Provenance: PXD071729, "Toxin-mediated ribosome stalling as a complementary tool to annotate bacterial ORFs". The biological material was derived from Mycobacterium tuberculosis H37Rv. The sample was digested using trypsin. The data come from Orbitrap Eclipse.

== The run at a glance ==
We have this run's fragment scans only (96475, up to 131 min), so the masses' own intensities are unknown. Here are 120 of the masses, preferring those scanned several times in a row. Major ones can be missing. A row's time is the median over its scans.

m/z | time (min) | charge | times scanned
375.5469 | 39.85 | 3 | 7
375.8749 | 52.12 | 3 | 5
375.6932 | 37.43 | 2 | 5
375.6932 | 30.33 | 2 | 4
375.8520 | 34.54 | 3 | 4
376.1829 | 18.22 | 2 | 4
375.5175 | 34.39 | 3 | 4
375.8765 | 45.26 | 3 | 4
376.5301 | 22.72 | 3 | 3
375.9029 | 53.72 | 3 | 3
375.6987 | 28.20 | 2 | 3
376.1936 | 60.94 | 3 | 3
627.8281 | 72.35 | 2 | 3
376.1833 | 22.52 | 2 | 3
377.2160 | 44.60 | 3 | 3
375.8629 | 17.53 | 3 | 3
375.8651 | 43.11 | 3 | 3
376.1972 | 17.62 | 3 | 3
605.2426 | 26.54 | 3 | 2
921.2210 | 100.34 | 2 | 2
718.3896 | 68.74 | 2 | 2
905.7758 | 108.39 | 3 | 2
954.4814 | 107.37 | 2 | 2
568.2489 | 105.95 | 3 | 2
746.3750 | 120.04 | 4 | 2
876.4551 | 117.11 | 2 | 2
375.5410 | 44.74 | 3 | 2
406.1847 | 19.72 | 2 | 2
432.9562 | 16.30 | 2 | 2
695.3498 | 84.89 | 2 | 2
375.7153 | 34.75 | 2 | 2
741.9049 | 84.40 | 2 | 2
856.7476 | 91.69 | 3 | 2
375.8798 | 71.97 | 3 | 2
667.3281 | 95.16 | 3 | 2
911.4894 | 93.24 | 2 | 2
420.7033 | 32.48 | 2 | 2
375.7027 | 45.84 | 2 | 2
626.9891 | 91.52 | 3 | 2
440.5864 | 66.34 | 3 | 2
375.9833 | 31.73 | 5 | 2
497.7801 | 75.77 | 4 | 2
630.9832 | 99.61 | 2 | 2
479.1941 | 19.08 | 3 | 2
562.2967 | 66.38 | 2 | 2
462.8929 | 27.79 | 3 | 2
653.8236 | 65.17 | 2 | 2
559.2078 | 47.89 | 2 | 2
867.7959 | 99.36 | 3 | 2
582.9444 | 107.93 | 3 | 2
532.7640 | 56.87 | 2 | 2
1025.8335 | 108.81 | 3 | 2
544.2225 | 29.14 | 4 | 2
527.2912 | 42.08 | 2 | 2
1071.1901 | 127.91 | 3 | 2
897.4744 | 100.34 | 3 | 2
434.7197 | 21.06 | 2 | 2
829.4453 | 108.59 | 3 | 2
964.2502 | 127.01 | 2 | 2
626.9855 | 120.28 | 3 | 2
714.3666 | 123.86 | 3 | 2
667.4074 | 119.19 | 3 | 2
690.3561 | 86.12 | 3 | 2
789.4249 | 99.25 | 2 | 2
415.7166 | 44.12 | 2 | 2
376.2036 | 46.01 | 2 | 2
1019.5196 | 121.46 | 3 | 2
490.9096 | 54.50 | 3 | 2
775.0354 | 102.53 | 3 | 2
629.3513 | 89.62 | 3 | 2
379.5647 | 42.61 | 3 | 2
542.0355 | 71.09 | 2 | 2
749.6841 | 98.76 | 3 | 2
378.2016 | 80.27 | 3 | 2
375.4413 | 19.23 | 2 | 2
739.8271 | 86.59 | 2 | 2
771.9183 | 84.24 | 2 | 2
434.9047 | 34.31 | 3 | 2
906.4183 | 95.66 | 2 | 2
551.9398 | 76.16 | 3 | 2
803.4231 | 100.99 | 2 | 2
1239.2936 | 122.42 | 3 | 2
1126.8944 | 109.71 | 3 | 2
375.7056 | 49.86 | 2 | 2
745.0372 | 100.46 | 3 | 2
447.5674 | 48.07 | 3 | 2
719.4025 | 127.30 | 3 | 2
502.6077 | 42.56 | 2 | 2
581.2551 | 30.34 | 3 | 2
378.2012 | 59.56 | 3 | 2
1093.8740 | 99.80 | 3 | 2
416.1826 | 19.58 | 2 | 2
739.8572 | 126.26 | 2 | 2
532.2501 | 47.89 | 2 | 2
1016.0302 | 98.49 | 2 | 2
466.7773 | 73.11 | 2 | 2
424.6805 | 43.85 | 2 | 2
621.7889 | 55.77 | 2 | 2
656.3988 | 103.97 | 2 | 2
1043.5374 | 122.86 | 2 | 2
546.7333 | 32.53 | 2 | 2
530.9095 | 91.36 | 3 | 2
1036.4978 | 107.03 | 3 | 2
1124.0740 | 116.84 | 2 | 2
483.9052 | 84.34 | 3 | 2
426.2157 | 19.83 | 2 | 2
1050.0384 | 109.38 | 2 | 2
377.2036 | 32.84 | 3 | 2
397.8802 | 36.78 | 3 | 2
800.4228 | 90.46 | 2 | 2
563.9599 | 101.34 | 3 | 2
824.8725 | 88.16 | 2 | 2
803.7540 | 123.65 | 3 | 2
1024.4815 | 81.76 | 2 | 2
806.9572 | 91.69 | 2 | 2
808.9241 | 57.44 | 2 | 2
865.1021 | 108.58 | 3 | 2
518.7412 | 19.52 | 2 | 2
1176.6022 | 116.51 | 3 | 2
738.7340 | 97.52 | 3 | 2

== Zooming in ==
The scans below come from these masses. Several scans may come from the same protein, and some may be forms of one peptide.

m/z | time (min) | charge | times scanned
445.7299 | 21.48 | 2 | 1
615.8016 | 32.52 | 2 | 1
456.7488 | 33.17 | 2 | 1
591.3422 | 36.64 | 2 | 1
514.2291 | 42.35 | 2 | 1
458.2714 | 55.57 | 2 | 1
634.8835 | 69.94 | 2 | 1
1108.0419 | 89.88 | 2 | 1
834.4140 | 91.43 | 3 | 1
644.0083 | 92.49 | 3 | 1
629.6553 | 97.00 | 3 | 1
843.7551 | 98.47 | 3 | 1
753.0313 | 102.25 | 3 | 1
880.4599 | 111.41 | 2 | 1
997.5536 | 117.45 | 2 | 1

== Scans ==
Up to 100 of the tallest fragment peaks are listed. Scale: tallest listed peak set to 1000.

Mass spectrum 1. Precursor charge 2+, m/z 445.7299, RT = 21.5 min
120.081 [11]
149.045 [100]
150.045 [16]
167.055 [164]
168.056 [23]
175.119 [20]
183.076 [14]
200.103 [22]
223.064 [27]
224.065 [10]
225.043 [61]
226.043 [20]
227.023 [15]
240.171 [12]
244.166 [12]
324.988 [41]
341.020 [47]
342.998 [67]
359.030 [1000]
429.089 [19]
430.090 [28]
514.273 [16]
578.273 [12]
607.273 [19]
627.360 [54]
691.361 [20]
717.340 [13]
Peak assignments:
175.119	y1 +R
578.273	y4 +QQM[+15.9949]
691.361	y5 +L
200.103	b2 +AQ
514.273	y4-CH4SO
627.360	y5-CH4SO
183.076	b2-NH3
Sequence: AQLQQM[+15.9949]R
Confidence: 0.90
Not ruled out: none

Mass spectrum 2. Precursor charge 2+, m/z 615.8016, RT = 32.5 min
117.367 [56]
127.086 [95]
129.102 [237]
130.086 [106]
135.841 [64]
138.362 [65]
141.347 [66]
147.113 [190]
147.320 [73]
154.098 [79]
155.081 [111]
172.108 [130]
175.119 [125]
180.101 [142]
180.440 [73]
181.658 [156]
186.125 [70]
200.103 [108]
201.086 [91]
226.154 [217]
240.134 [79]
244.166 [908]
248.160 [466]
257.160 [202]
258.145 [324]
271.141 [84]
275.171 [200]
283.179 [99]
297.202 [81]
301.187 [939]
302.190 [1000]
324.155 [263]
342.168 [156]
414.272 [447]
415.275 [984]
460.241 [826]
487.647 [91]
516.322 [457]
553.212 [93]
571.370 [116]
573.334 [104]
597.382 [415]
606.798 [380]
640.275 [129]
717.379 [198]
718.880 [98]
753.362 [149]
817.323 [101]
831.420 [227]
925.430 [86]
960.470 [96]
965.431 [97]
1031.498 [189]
Peak assignments:
147.113	y1 +K
248.160	y2 +T
460.241	y4 +PD
573.334	y5 +L
717.379	y7 +GS
831.420	y8 +N
960.470	y9 +E
1031.498	y10 +A
200.103	b2 +QA
271.141	b3 +A
129.102	y1-H2O
130.086	y1-NH3
640.275	b7-H2O
753.362	b8-H2O
965.431	b10-H2O
172.108	a2
606.798	precursor-H2O++
240.134	GSL-H2O internal
258.145	GSL internal
Sequence: QAAENGSLPDTK
Confidence: 0.99
Not ruled out: none

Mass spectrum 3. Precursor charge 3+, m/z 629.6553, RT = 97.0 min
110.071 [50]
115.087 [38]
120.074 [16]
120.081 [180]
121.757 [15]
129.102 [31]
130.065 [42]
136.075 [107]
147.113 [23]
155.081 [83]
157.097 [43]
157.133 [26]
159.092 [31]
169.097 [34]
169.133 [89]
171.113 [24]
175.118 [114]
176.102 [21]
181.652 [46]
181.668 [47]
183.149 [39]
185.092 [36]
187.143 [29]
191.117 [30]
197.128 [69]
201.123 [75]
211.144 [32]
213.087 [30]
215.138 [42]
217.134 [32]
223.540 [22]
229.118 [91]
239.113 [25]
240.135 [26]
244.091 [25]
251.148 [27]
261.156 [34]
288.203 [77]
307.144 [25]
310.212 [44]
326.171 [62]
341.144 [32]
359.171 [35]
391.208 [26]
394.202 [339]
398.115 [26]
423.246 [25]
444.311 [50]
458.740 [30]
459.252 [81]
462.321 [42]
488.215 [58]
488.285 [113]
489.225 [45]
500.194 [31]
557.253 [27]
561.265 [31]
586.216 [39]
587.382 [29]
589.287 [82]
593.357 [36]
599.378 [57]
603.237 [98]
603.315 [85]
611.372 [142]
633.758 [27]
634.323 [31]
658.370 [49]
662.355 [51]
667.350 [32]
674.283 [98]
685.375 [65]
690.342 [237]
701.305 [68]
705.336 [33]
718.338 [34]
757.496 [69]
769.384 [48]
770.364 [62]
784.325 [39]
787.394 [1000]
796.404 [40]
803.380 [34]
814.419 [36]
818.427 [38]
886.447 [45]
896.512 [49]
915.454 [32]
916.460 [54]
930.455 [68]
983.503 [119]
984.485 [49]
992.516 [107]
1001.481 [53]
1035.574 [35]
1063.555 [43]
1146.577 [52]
Peak assignments:
175.118	y1 +R
288.203	y2 +L
488.285	y4 +AE
603.315	y5 +D
690.342	y6 +S
787.394	y7 +P
394.202	y7++
215.138	b2 +LT
930.455	b8
1001.481	b9 +A
769.384	y7-H2O
770.364	y7-NH3
197.128	b2-H2O
310.212	b3-H2O
187.143	a2
157.097	PS-CO internal
171.113	AV internal
183.149	LP-CO internal
185.092	PS internal
211.144	LP internal
244.091	NE internal
359.171	PFN internal
488.215	PFNE internal
603.237	PFNED internal
120.081	Imm-F
Sequence: LTLPFNEDAVPSDAELR
Confidence: 0.99
Not ruled out: none

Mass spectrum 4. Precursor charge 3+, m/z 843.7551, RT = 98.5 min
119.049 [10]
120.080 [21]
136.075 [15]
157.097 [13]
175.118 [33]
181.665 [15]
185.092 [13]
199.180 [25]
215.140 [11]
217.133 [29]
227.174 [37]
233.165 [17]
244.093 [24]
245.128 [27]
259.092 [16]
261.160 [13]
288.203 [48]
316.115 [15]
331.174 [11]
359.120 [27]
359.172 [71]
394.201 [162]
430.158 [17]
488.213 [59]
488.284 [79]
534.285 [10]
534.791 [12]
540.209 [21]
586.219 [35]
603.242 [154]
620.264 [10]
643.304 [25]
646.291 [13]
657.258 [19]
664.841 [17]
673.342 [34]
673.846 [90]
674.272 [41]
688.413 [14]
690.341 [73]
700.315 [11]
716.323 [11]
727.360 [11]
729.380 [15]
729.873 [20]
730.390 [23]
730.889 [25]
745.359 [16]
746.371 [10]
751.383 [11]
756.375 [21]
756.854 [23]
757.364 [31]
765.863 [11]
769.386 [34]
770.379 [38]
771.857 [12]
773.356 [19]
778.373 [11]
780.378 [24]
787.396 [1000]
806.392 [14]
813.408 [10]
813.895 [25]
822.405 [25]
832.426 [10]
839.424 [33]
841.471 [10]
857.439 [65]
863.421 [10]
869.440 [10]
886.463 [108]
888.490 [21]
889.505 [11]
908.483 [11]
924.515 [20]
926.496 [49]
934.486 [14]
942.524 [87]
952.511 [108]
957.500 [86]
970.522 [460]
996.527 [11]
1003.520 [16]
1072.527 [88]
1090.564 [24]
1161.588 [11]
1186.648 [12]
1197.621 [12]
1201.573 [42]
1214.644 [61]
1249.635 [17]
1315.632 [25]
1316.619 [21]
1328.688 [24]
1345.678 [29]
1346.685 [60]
Compared with scan 3, this peptide measures about 642.30 Da heavier. The peaks in common include scan 3's y1, y2, y4, y6, y7 and y7++. Shifted by that mass: that scan's b2 to 857.439 (b7 here).
Peak assignments:
175.118	y1 +R
288.203	y2 +L
488.284	y4 +AE
690.341	y6 +SD
787.396	y7 +P
394.201	y7++
886.463	y8 +V
957.500	y9 +A
1072.527	y10 +D
1201.573	y11 +E
1315.632	y12 +N
780.378	y14++ +PF
259.092	b2 +EE
643.304	b5 +LDR
857.439	b7 +LT
970.522	b8 +L
534.285	b9++ +P
1214.644	b10 +F
1328.688	b11 +N
664.841	b11++
822.405	b14++ +EDA
769.386	y7-H2O
770.379	y7-NH3
869.440	y8-NH3
771.857	y14-NH3++
839.424	b7-H2O
952.511	b8-H2O
1197.621	b10-NH3
778.373	b13-NH3++
813.408	b14-H2O++
813.895	b14-NH3++
863.421	b15-NH3++
942.524	a8
1186.648	a10
157.097	PS-CO internal
185.092	PS internal
215.140	LT internal
217.133	PF-CO internal
244.093	NE internal
245.128	PF internal
316.115	EDA internal
359.120	NED internal
359.172	PFN internal
430.158	NEDA internal
488.213	PFNE internal
603.242	PFNED internal
120.080	Imm-F
534.791	b9++ isotope
Sequence: EELDRLTLPFNEDAVPSDAELR
Confidence: 0.99
Not ruled out: none

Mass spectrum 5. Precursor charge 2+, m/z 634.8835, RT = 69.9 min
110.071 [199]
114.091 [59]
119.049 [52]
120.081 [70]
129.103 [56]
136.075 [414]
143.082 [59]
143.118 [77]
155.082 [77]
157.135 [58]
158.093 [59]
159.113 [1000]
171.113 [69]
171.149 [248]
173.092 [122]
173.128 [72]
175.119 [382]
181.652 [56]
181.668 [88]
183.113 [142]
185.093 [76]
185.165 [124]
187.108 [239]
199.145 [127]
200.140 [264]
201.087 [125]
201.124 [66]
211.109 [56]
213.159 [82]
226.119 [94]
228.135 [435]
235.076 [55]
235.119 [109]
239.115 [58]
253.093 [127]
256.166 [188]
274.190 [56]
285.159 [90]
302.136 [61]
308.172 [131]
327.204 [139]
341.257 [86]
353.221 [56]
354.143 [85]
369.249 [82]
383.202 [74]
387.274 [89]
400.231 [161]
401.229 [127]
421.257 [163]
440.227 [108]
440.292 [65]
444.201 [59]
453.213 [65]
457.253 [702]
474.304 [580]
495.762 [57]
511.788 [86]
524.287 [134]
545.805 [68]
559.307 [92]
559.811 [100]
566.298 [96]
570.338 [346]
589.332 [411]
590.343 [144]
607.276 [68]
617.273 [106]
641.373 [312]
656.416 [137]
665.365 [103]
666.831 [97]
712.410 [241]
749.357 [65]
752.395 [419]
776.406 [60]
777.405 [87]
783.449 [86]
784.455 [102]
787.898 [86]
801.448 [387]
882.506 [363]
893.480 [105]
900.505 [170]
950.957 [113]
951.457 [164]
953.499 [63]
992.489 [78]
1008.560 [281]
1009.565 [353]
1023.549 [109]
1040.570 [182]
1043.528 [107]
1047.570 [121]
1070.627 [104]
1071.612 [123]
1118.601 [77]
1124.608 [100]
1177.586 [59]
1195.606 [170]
Peak assignments:
590.343	y6
801.448	y8 +PN
401.229	y8++
900.505	y9 +V
1070.627	y11 +GI
199.145	b2 +VV
256.166	b3 +G
369.249	b4 +I
129.103	y1-H2O
200.140	y2-H2O
201.124	y2-NH3
783.449	y8-H2O
882.506	y9-H2O
171.149	a2
341.257	a4
Sequence: VVGIVPNSTALAK
Confidence: 0.90
Not ruled out: none
Looks chimeric with: SVAETM[+15.9949]GNYHPHGDASIYDSLVR, charge 4, m/z 634.55; its peaks: y1 175.119, b2 187.108, y2 274.190, y3 387.274, y4 474.304, y5 589.332, y6 752.395, y9 1023.549

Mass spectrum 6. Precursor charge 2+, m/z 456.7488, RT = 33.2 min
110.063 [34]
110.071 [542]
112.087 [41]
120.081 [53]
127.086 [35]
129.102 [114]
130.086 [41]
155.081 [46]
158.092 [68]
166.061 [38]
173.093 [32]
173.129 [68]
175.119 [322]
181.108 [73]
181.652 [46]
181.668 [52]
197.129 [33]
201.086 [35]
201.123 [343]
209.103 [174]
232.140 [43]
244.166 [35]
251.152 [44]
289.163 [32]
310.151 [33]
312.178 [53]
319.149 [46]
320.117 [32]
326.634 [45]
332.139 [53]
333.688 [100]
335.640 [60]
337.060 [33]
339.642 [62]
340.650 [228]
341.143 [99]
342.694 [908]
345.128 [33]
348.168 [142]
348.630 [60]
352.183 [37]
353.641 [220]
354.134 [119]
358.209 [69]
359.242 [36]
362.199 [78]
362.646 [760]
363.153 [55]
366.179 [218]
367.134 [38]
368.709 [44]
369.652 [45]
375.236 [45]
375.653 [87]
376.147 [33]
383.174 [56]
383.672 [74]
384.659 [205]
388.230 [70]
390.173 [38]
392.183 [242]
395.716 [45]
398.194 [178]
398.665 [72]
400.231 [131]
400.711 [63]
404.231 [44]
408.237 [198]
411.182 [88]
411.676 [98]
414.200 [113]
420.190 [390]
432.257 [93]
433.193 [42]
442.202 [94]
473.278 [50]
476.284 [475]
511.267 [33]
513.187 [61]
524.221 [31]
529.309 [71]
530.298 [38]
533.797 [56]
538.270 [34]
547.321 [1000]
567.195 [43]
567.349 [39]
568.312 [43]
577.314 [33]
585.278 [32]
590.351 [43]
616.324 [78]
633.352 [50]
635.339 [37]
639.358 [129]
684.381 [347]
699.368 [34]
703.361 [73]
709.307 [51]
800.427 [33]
Peak assignments:
175.119	y1 +R
375.236	y3 +SI
476.284	y4 +T
547.321	y5 +A
684.381	y6 +H
342.694	y6++
366.179	b3 +DIH
158.092	y1-NH3
358.209	y3-NH3
529.309	y5-H2O
530.298	y5-NH3
333.688	y6-H2O++
348.168	b3-H2O
201.123	a2
155.081	AT-H2O internal
173.093	AT internal
181.108	HA-CO internal
209.103	HA internal
251.152	IH internal
310.151	HAT internal
110.071	Imm-H
112.087	Imm-R-NH3
Sequence: DIHATSIR
Confidence: 0.99
Not ruled out: none

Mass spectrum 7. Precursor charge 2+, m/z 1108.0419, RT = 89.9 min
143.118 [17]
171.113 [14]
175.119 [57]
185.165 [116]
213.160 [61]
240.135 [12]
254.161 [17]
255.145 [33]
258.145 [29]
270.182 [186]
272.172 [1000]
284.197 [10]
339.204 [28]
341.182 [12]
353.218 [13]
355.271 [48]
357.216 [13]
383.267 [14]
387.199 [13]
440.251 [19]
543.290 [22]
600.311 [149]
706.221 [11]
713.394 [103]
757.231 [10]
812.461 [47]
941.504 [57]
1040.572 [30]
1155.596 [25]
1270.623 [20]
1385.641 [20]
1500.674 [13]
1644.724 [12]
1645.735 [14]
Peak assignments:
175.119	y1 +R
272.172	y2 +P
387.199	y3 +D
543.290	y5 +GV
600.311	y6 +G
713.394	y7 +I
812.461	y8 +V
941.504	y9 +E
1040.572	y10 +V
1155.596	y11 +D
1270.623	y12 +D
1385.641	y13 +D
1500.674	y14 +D
1644.724	y16 +GS
213.160	b2 +VI
270.182	b3 +G
383.267	b4 +L
254.161	y2-H2O
255.145	y2-NH3
185.165	a2
355.271	a4
143.118	IG-CO internal
171.113	IG internal
240.135	GLS-H2O internal
258.145	GLS internal
284.197	IGL internal
1645.735	y16 isotope
Sequence: VIGLSTGSDDDDVEVIGGVDPR
Confidence: 0.99
Not ruled out: none

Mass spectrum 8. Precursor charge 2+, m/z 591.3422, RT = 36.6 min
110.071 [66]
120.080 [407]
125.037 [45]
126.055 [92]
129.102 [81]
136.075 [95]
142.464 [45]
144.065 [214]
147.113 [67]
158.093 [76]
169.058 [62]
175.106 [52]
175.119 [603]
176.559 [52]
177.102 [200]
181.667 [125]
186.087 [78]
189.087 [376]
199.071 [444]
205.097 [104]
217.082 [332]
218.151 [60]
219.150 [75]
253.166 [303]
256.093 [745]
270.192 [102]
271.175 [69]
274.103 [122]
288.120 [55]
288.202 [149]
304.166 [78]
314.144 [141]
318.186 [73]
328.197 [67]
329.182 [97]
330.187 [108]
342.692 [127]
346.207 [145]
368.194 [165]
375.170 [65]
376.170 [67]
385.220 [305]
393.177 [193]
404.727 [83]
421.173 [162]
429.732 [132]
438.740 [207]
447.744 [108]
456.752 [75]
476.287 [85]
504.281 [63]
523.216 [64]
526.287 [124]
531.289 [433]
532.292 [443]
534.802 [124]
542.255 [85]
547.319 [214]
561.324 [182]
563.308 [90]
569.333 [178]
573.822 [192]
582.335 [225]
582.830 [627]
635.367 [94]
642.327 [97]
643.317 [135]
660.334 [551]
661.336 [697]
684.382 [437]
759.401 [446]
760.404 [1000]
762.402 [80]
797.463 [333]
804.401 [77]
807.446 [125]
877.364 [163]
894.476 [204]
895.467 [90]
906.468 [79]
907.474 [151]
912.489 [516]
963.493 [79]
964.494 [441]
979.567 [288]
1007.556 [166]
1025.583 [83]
Relative to scan 6, the neutral mass is about 269.19 Da heavier. Recurring here: scan 6's y1, y4, y5, y6 and y6++. Moved by the same mass: scan 6's b3 to 635.367 (b5 here).
Peak assignments:
175.119	y1 +R
288.202	y2 +I
476.287	y4 +TS
547.319	y5 +A
684.382	y6 +H
342.692	y6++
797.463	y7 +I
912.489	y8 +D
456.752	y8++
534.802	y9++ +R
270.192	b2 +LR
385.220	b3 +D
635.367	b5 +IH
318.186	b5++
807.446	b7 +AT
894.476	b8 +S
447.744	b8++
1007.556	b9 +I
504.281	b9++
158.093	y1-NH3
271.175	y2-NH3
895.467	y8-NH3
526.287	y9-NH3++
253.166	b2-NH3
368.194	b3-NH3
438.740	b8-H2O++
979.567	a9
582.335	precursor-H2O++
582.830	precursor-NH3++
110.071	Imm-H
Sequence: LRDIHATSIR
Confidence: 0.99
Not ruled out: none
Looks chimeric with: DTGFVEGQQAK, charge 2, m/z 590.29; its peaks: y1 147.113, b2 217.082, y2 218.151, b3 274.103, y3 346.207, b4 421.173, y5 531.289, y6 660.334, y7 759.401, y8 906.468, y9 963.493

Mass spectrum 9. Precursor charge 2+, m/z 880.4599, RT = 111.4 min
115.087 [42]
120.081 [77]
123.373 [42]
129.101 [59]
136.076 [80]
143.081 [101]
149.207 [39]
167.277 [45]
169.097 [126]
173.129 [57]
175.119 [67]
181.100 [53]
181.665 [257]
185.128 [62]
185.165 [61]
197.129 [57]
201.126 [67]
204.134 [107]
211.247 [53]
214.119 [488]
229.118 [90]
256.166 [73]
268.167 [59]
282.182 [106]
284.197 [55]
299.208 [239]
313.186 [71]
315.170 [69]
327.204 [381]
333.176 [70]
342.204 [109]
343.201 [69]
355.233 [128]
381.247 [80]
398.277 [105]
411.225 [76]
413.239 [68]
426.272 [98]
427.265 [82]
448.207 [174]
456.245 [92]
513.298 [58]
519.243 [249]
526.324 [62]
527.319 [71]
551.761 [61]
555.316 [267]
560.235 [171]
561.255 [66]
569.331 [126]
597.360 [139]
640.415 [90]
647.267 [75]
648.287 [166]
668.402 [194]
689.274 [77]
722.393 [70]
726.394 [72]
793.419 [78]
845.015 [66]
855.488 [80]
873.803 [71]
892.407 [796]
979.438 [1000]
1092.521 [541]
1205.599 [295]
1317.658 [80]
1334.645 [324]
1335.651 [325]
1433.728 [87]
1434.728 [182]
Peak assignments:
204.134	y2 +GK
333.176	y3 +E
448.207	y4 +D
519.243	y5 +A
648.287	y6 +E
892.407	y8 +PF
979.438	y9 +S
1092.521	y10 +L
1205.599	y11 +L
1334.645	y12 +E
1433.728	y13 +V
143.081	b2 +AA
214.119	b3 +A
327.204	b4 +L
426.272	b5 +V
555.316	b6 +E
668.402	b7 +L
129.101	y1-H2O
315.170	y3-H2O
115.087	a2
299.208	a4
398.277	a5
527.319	a6
185.128	AL internal
229.118	VE internal
256.166	AAL internal
284.197	ALV internal
342.204	LVE internal
355.233	AALV internal
413.239	ALVE internal
560.235	PFEAD internal
689.274	PFEADE internal
120.081	Imm-F
1335.651	y12 isotope
Sequence: AAALVELLSPFEADEGK
Confidence: 0.99
Not ruled out: none

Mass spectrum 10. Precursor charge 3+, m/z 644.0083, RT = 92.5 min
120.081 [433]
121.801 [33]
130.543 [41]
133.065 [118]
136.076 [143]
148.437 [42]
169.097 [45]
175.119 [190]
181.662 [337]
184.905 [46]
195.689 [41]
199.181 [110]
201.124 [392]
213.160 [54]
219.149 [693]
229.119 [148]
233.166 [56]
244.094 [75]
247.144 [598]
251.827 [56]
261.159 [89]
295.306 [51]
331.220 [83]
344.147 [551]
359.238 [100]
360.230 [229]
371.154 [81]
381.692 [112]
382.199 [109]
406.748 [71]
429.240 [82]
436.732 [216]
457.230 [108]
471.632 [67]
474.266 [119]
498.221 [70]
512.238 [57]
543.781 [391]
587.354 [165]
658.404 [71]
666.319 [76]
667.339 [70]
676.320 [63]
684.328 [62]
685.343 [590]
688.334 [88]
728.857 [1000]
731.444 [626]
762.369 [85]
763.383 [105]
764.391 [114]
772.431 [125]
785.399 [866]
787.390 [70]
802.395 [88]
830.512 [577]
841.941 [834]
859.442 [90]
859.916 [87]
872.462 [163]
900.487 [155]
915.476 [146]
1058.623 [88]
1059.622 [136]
Peak assignments: no assignments
Sequence: unknown

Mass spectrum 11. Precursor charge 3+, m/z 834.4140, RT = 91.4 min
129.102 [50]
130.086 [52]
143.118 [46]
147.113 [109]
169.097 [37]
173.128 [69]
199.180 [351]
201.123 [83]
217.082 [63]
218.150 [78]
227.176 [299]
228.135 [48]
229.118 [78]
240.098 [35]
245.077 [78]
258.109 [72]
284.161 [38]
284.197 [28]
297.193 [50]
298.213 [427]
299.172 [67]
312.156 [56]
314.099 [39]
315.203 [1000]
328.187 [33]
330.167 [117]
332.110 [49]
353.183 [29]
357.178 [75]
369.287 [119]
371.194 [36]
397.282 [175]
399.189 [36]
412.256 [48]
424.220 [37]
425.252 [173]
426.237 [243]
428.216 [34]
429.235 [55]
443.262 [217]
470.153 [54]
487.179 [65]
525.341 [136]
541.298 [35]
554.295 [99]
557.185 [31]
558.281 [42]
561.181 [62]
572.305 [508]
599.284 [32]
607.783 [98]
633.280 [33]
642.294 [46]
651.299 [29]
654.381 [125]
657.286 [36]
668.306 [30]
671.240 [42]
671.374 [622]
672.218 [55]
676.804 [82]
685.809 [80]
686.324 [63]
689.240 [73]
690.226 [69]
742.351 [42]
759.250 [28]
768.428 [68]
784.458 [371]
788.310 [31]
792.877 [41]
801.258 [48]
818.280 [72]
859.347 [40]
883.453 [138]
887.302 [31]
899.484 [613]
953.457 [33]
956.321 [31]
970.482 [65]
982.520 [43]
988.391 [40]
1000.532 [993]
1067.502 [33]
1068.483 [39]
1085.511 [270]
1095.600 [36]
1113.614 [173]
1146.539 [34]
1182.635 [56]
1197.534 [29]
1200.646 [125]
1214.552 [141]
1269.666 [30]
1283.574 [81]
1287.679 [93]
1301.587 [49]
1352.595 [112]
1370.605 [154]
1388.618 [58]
Peak assignments:
147.113	y1 +K
218.150	y2 +A
315.203	y3 +P
443.262	y4 +Q
572.305	y5 +E
671.374	y6 +V
784.458	y7 +L
899.484	y8 +D
1000.532	y9 +T
1113.614	y10 +L
1200.646	y11 +S
1287.679	y12 +S
227.176	b2 +LI
298.213	b3 +A
397.282	b4 +V
525.341	b5 +Q
654.381	b6 +E
768.428	b7 +N
883.453	b8 +D
970.482	b9 +S
1085.511	b10 +D
1214.552	b11 +E
1301.587	b12 +S
1388.618	b13 +S
129.102	y1-H2O
130.086	y1-NH3
201.123	y2-NH3
297.193	y3-H2O
425.252	y4-H2O
426.237	y4-NH3
554.295	y5-H2O
982.520	y9-H2O
1095.600	y10-H2O
1182.635	y11-H2O
1269.666	y12-H2O
953.457	b9-NH3
1067.502	b10-H2O
1068.483	b10-NH3
1197.534	b11-NH3
1283.574	b12-H2O
1370.605	b13-H2O
199.180	a2
369.287	a4
169.097	PA internal
217.082	ES internal
228.135	VQ internal
229.118	DL internal
240.098	QE-H2O internal
245.077	DE internal
258.109	QE internal
284.197	IAV internal
299.172	AVQ internal
312.156	LTD-H2O internal
314.099	SDE-H2O internal
328.187	DLV internal
330.167	LTD internal
332.110	SDE internal
357.178	VQE internal
412.256	IAVQ internal
428.216	AVQE internal
429.235	TDLV internal
487.179	QEND internal
Sequence: LIAVQENDSDESSLTDLVEQPAK
Confidence: 0.99
Not ruled out: none

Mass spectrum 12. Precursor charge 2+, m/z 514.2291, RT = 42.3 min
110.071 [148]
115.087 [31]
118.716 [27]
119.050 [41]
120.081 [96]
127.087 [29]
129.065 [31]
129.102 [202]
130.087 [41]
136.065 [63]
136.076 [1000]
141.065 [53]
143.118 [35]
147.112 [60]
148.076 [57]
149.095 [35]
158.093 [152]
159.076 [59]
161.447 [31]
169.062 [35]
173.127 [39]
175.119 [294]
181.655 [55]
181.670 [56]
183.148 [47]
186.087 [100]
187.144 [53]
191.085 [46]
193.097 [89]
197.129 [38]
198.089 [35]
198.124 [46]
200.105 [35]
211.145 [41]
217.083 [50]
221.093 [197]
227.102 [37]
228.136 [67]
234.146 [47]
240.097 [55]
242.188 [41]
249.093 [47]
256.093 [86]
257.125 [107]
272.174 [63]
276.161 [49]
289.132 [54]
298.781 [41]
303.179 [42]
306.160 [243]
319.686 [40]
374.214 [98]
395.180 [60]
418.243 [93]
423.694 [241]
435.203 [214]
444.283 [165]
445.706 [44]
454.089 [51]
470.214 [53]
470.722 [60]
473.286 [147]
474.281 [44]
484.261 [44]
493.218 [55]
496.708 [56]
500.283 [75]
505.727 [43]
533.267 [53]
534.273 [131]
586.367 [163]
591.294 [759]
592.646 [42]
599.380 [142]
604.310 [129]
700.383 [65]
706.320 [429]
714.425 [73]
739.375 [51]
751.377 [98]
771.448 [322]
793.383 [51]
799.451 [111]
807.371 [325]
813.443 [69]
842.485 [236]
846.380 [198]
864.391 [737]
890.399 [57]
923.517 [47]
Peak assignments:
175.119	y1 +R
306.160	y2 +M
435.203	y3 +E
534.273	y4 +V
591.294	y5 +G
706.320	y6 +D
807.371	y7 +T
864.391	y8 +G
221.093	b2 +YG
158.093	y1-NH3
289.132	y2-NH3
395.180	y7-H2O++
846.380	y8-H2O
423.694	y8-H2O++
193.097	a2
141.065	GT-H2O internal
159.076	GT internal
217.083	TD internal
136.076	Imm-Y
Sequence: YGTDGVEMR
Confidence: 0.99
Not ruled out: none
Looks chimeric with: NAAGQIVAAGR, charge 2, m/z 514.29; its peaks: b2 186.087, b3 257.125, y3 303.179, y4 374.214, y5 473.286, y6 586.367, y7 714.425, y8 771.448, y9 842.485

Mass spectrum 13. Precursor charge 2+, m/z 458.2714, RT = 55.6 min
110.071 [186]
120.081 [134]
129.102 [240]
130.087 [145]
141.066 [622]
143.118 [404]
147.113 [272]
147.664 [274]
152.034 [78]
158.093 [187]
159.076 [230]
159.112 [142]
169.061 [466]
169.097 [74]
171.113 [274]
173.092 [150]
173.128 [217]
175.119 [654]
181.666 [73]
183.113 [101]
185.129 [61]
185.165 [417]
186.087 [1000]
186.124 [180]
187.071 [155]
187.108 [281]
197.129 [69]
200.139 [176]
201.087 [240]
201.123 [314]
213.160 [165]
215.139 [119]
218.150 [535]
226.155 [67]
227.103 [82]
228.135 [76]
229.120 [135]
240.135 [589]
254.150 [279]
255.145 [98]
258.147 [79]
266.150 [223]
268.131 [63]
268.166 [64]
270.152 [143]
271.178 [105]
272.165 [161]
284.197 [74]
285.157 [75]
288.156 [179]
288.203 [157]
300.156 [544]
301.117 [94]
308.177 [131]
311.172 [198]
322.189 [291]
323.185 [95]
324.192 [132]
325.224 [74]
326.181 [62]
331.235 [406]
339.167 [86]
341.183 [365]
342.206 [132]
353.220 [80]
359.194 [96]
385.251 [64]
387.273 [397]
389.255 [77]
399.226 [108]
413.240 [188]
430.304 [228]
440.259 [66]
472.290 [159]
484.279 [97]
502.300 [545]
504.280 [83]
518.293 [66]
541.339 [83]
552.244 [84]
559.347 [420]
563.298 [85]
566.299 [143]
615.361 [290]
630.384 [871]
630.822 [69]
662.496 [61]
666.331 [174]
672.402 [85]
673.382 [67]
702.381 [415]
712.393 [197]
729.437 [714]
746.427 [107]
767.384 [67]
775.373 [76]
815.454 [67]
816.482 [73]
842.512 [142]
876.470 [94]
Peak assignments:
147.113	y1 +K
218.150	y2 +A
331.235	y3 +L
430.304	y4 +V
559.347	y5 +E
630.384	y6 +A
186.087	b2 +AN
285.157	b3 +V
129.102	y1-H2O
130.087	y1-NH3
200.139	y2-H2O
201.123	y2-NH3
541.339	y5-H2O
169.061	b2-NH3
268.131	b3-NH3
339.167	b4-NH3
566.299	b6-H2O
158.093	a2
284.197	VLA internal
300.156	VAE internal
399.226	VAEV internal
413.240	AEVL internal
Sequence: ANVAEVLAK selected as M+1
Confidence: 0.99
Not ruled out: none

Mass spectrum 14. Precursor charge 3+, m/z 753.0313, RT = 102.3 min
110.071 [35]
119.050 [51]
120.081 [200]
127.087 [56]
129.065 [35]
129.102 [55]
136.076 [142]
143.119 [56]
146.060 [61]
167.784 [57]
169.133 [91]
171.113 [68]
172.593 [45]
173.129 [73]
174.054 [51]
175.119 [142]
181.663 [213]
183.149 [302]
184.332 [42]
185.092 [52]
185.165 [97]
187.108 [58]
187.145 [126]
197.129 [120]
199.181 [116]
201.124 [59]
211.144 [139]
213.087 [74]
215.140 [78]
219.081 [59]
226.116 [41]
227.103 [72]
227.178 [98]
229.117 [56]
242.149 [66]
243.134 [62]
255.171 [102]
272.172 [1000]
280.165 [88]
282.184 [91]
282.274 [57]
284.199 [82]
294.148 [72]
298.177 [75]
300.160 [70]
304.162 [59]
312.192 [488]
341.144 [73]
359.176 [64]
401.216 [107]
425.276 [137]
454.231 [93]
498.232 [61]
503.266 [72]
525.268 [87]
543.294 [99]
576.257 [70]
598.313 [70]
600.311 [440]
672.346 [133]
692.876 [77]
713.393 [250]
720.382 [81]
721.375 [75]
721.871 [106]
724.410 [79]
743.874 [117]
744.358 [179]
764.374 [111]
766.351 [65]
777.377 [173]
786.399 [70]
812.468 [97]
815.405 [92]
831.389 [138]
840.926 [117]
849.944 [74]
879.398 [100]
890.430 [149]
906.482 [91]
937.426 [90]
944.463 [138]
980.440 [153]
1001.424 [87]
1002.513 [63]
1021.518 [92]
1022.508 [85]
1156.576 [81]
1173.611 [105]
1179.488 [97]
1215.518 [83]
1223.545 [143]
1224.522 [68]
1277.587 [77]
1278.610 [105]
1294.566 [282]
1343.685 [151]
Against scan 7, the neutral mass is about 42.00 Da heavier. Recurring here: that scan's y1, y2, y5, y6, y7 and y8. Moved by the same mass: scan 7's b3 to 312.192, b4 to 425.276.
Peak assignments:
175.119	y1 +R
272.172	y2 +P
543.294	y5 +GVD
600.311	y6 +G
713.393	y7 +I
812.468	y8 +V
255.171	b2 +[+42.0106]-VI
312.192	b3 +G
425.276	b4 +L
227.178	a2
284.199	a3
Sequence: [+42.0106]-VIGLSTGSDDDDVEVIGGVDPR
Confidence: 0.90
Not ruled out: none

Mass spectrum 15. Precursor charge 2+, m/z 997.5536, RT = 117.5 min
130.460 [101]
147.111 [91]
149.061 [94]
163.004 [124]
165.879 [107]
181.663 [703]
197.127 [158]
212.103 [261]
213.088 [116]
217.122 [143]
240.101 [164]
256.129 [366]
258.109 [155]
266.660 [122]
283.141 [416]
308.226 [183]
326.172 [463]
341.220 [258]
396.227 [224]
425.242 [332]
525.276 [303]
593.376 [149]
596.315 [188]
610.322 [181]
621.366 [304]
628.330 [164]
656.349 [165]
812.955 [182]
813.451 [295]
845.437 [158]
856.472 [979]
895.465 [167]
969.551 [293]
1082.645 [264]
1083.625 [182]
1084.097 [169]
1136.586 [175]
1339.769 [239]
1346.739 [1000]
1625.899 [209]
Peak assignments:
856.472	y7
969.551	y8 +L
1082.645	y9 +L
1339.769	y12 +GSL
812.955	y15++ +PGM
256.129	b3 +TPG
813.451	y15++ isotope
Sequence: TPGLPGMGSLLLPPWTVTR selected as M+1
Confidence: 0.90
Not ruled out: none

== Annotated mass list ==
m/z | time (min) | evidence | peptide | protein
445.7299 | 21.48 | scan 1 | AQLQQM[+15.9949]R | bpa
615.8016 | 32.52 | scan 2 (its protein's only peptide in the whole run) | QAAENGSLPDTK | Possible 4-carboxymuconolactone decarboxylase (CMD) (I6Y4S7) (rests on one peptide)
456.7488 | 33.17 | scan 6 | DIHATSIR | bpa
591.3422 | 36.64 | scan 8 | LRDIHATSIR | bpa
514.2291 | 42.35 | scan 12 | YGTDGVEMR | Acyl-coenzyme A thioesterase THEM4 (O06307)
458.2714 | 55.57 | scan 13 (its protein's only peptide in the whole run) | ANVAEVLAK selected as M+1 | Possible 4-carboxymuconolactone decarboxylase (CMD) (I6Y4S7) (rests on one peptide)
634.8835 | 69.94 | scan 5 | VVGIVPNSTALAK | Rv0072
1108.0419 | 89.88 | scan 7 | VIGLSTGSDDDDVEVIGGVDPR | bpa
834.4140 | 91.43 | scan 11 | LIAVQENDSDESSLTDLVEQPAK | bpa
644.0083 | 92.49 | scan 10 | unknown | -
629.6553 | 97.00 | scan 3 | LTLPFNEDAVPSDAELR | bpa
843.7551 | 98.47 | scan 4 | EELDRLTLPFNEDAVPSDAELR | bpa
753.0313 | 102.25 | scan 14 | [+42.0106]-VIGLSTGSDDDDVEVIGGVDPR | bpa
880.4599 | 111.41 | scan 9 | AAALVELLSPFEADEGK | Acyl-coenzyme A thioesterase THEM4 (O06307)
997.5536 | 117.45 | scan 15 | TPGLPGMGSLLLPPWTVTR selected as M+1 | Acyl-coenzyme A thioesterase THEM4 (O06307)

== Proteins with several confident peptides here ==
- Scans 1, 3, 4, 6, 7, 8, 11 and 14: 7 peptides of Bacterial proteasome activator (bpa, P9WKX3). These scans cover residues 2-46, 74-83, 95-116 and 146-152 of its 174 residues.
- Scans 2 and 13: 2 peptides of Possible 4-carboxymuconolactone decarboxylase (CMD) (Rv0771, I6Y4S7). These scans cover residues 118-138 of its 144 residues.
- Scans 9, 12 and 15: 3 peptides of Acyl-coenzyme A thioesterase THEM4 (Rv0356c, O06307). These scans cover residues 64-80 and 86-113 of its 214 residues.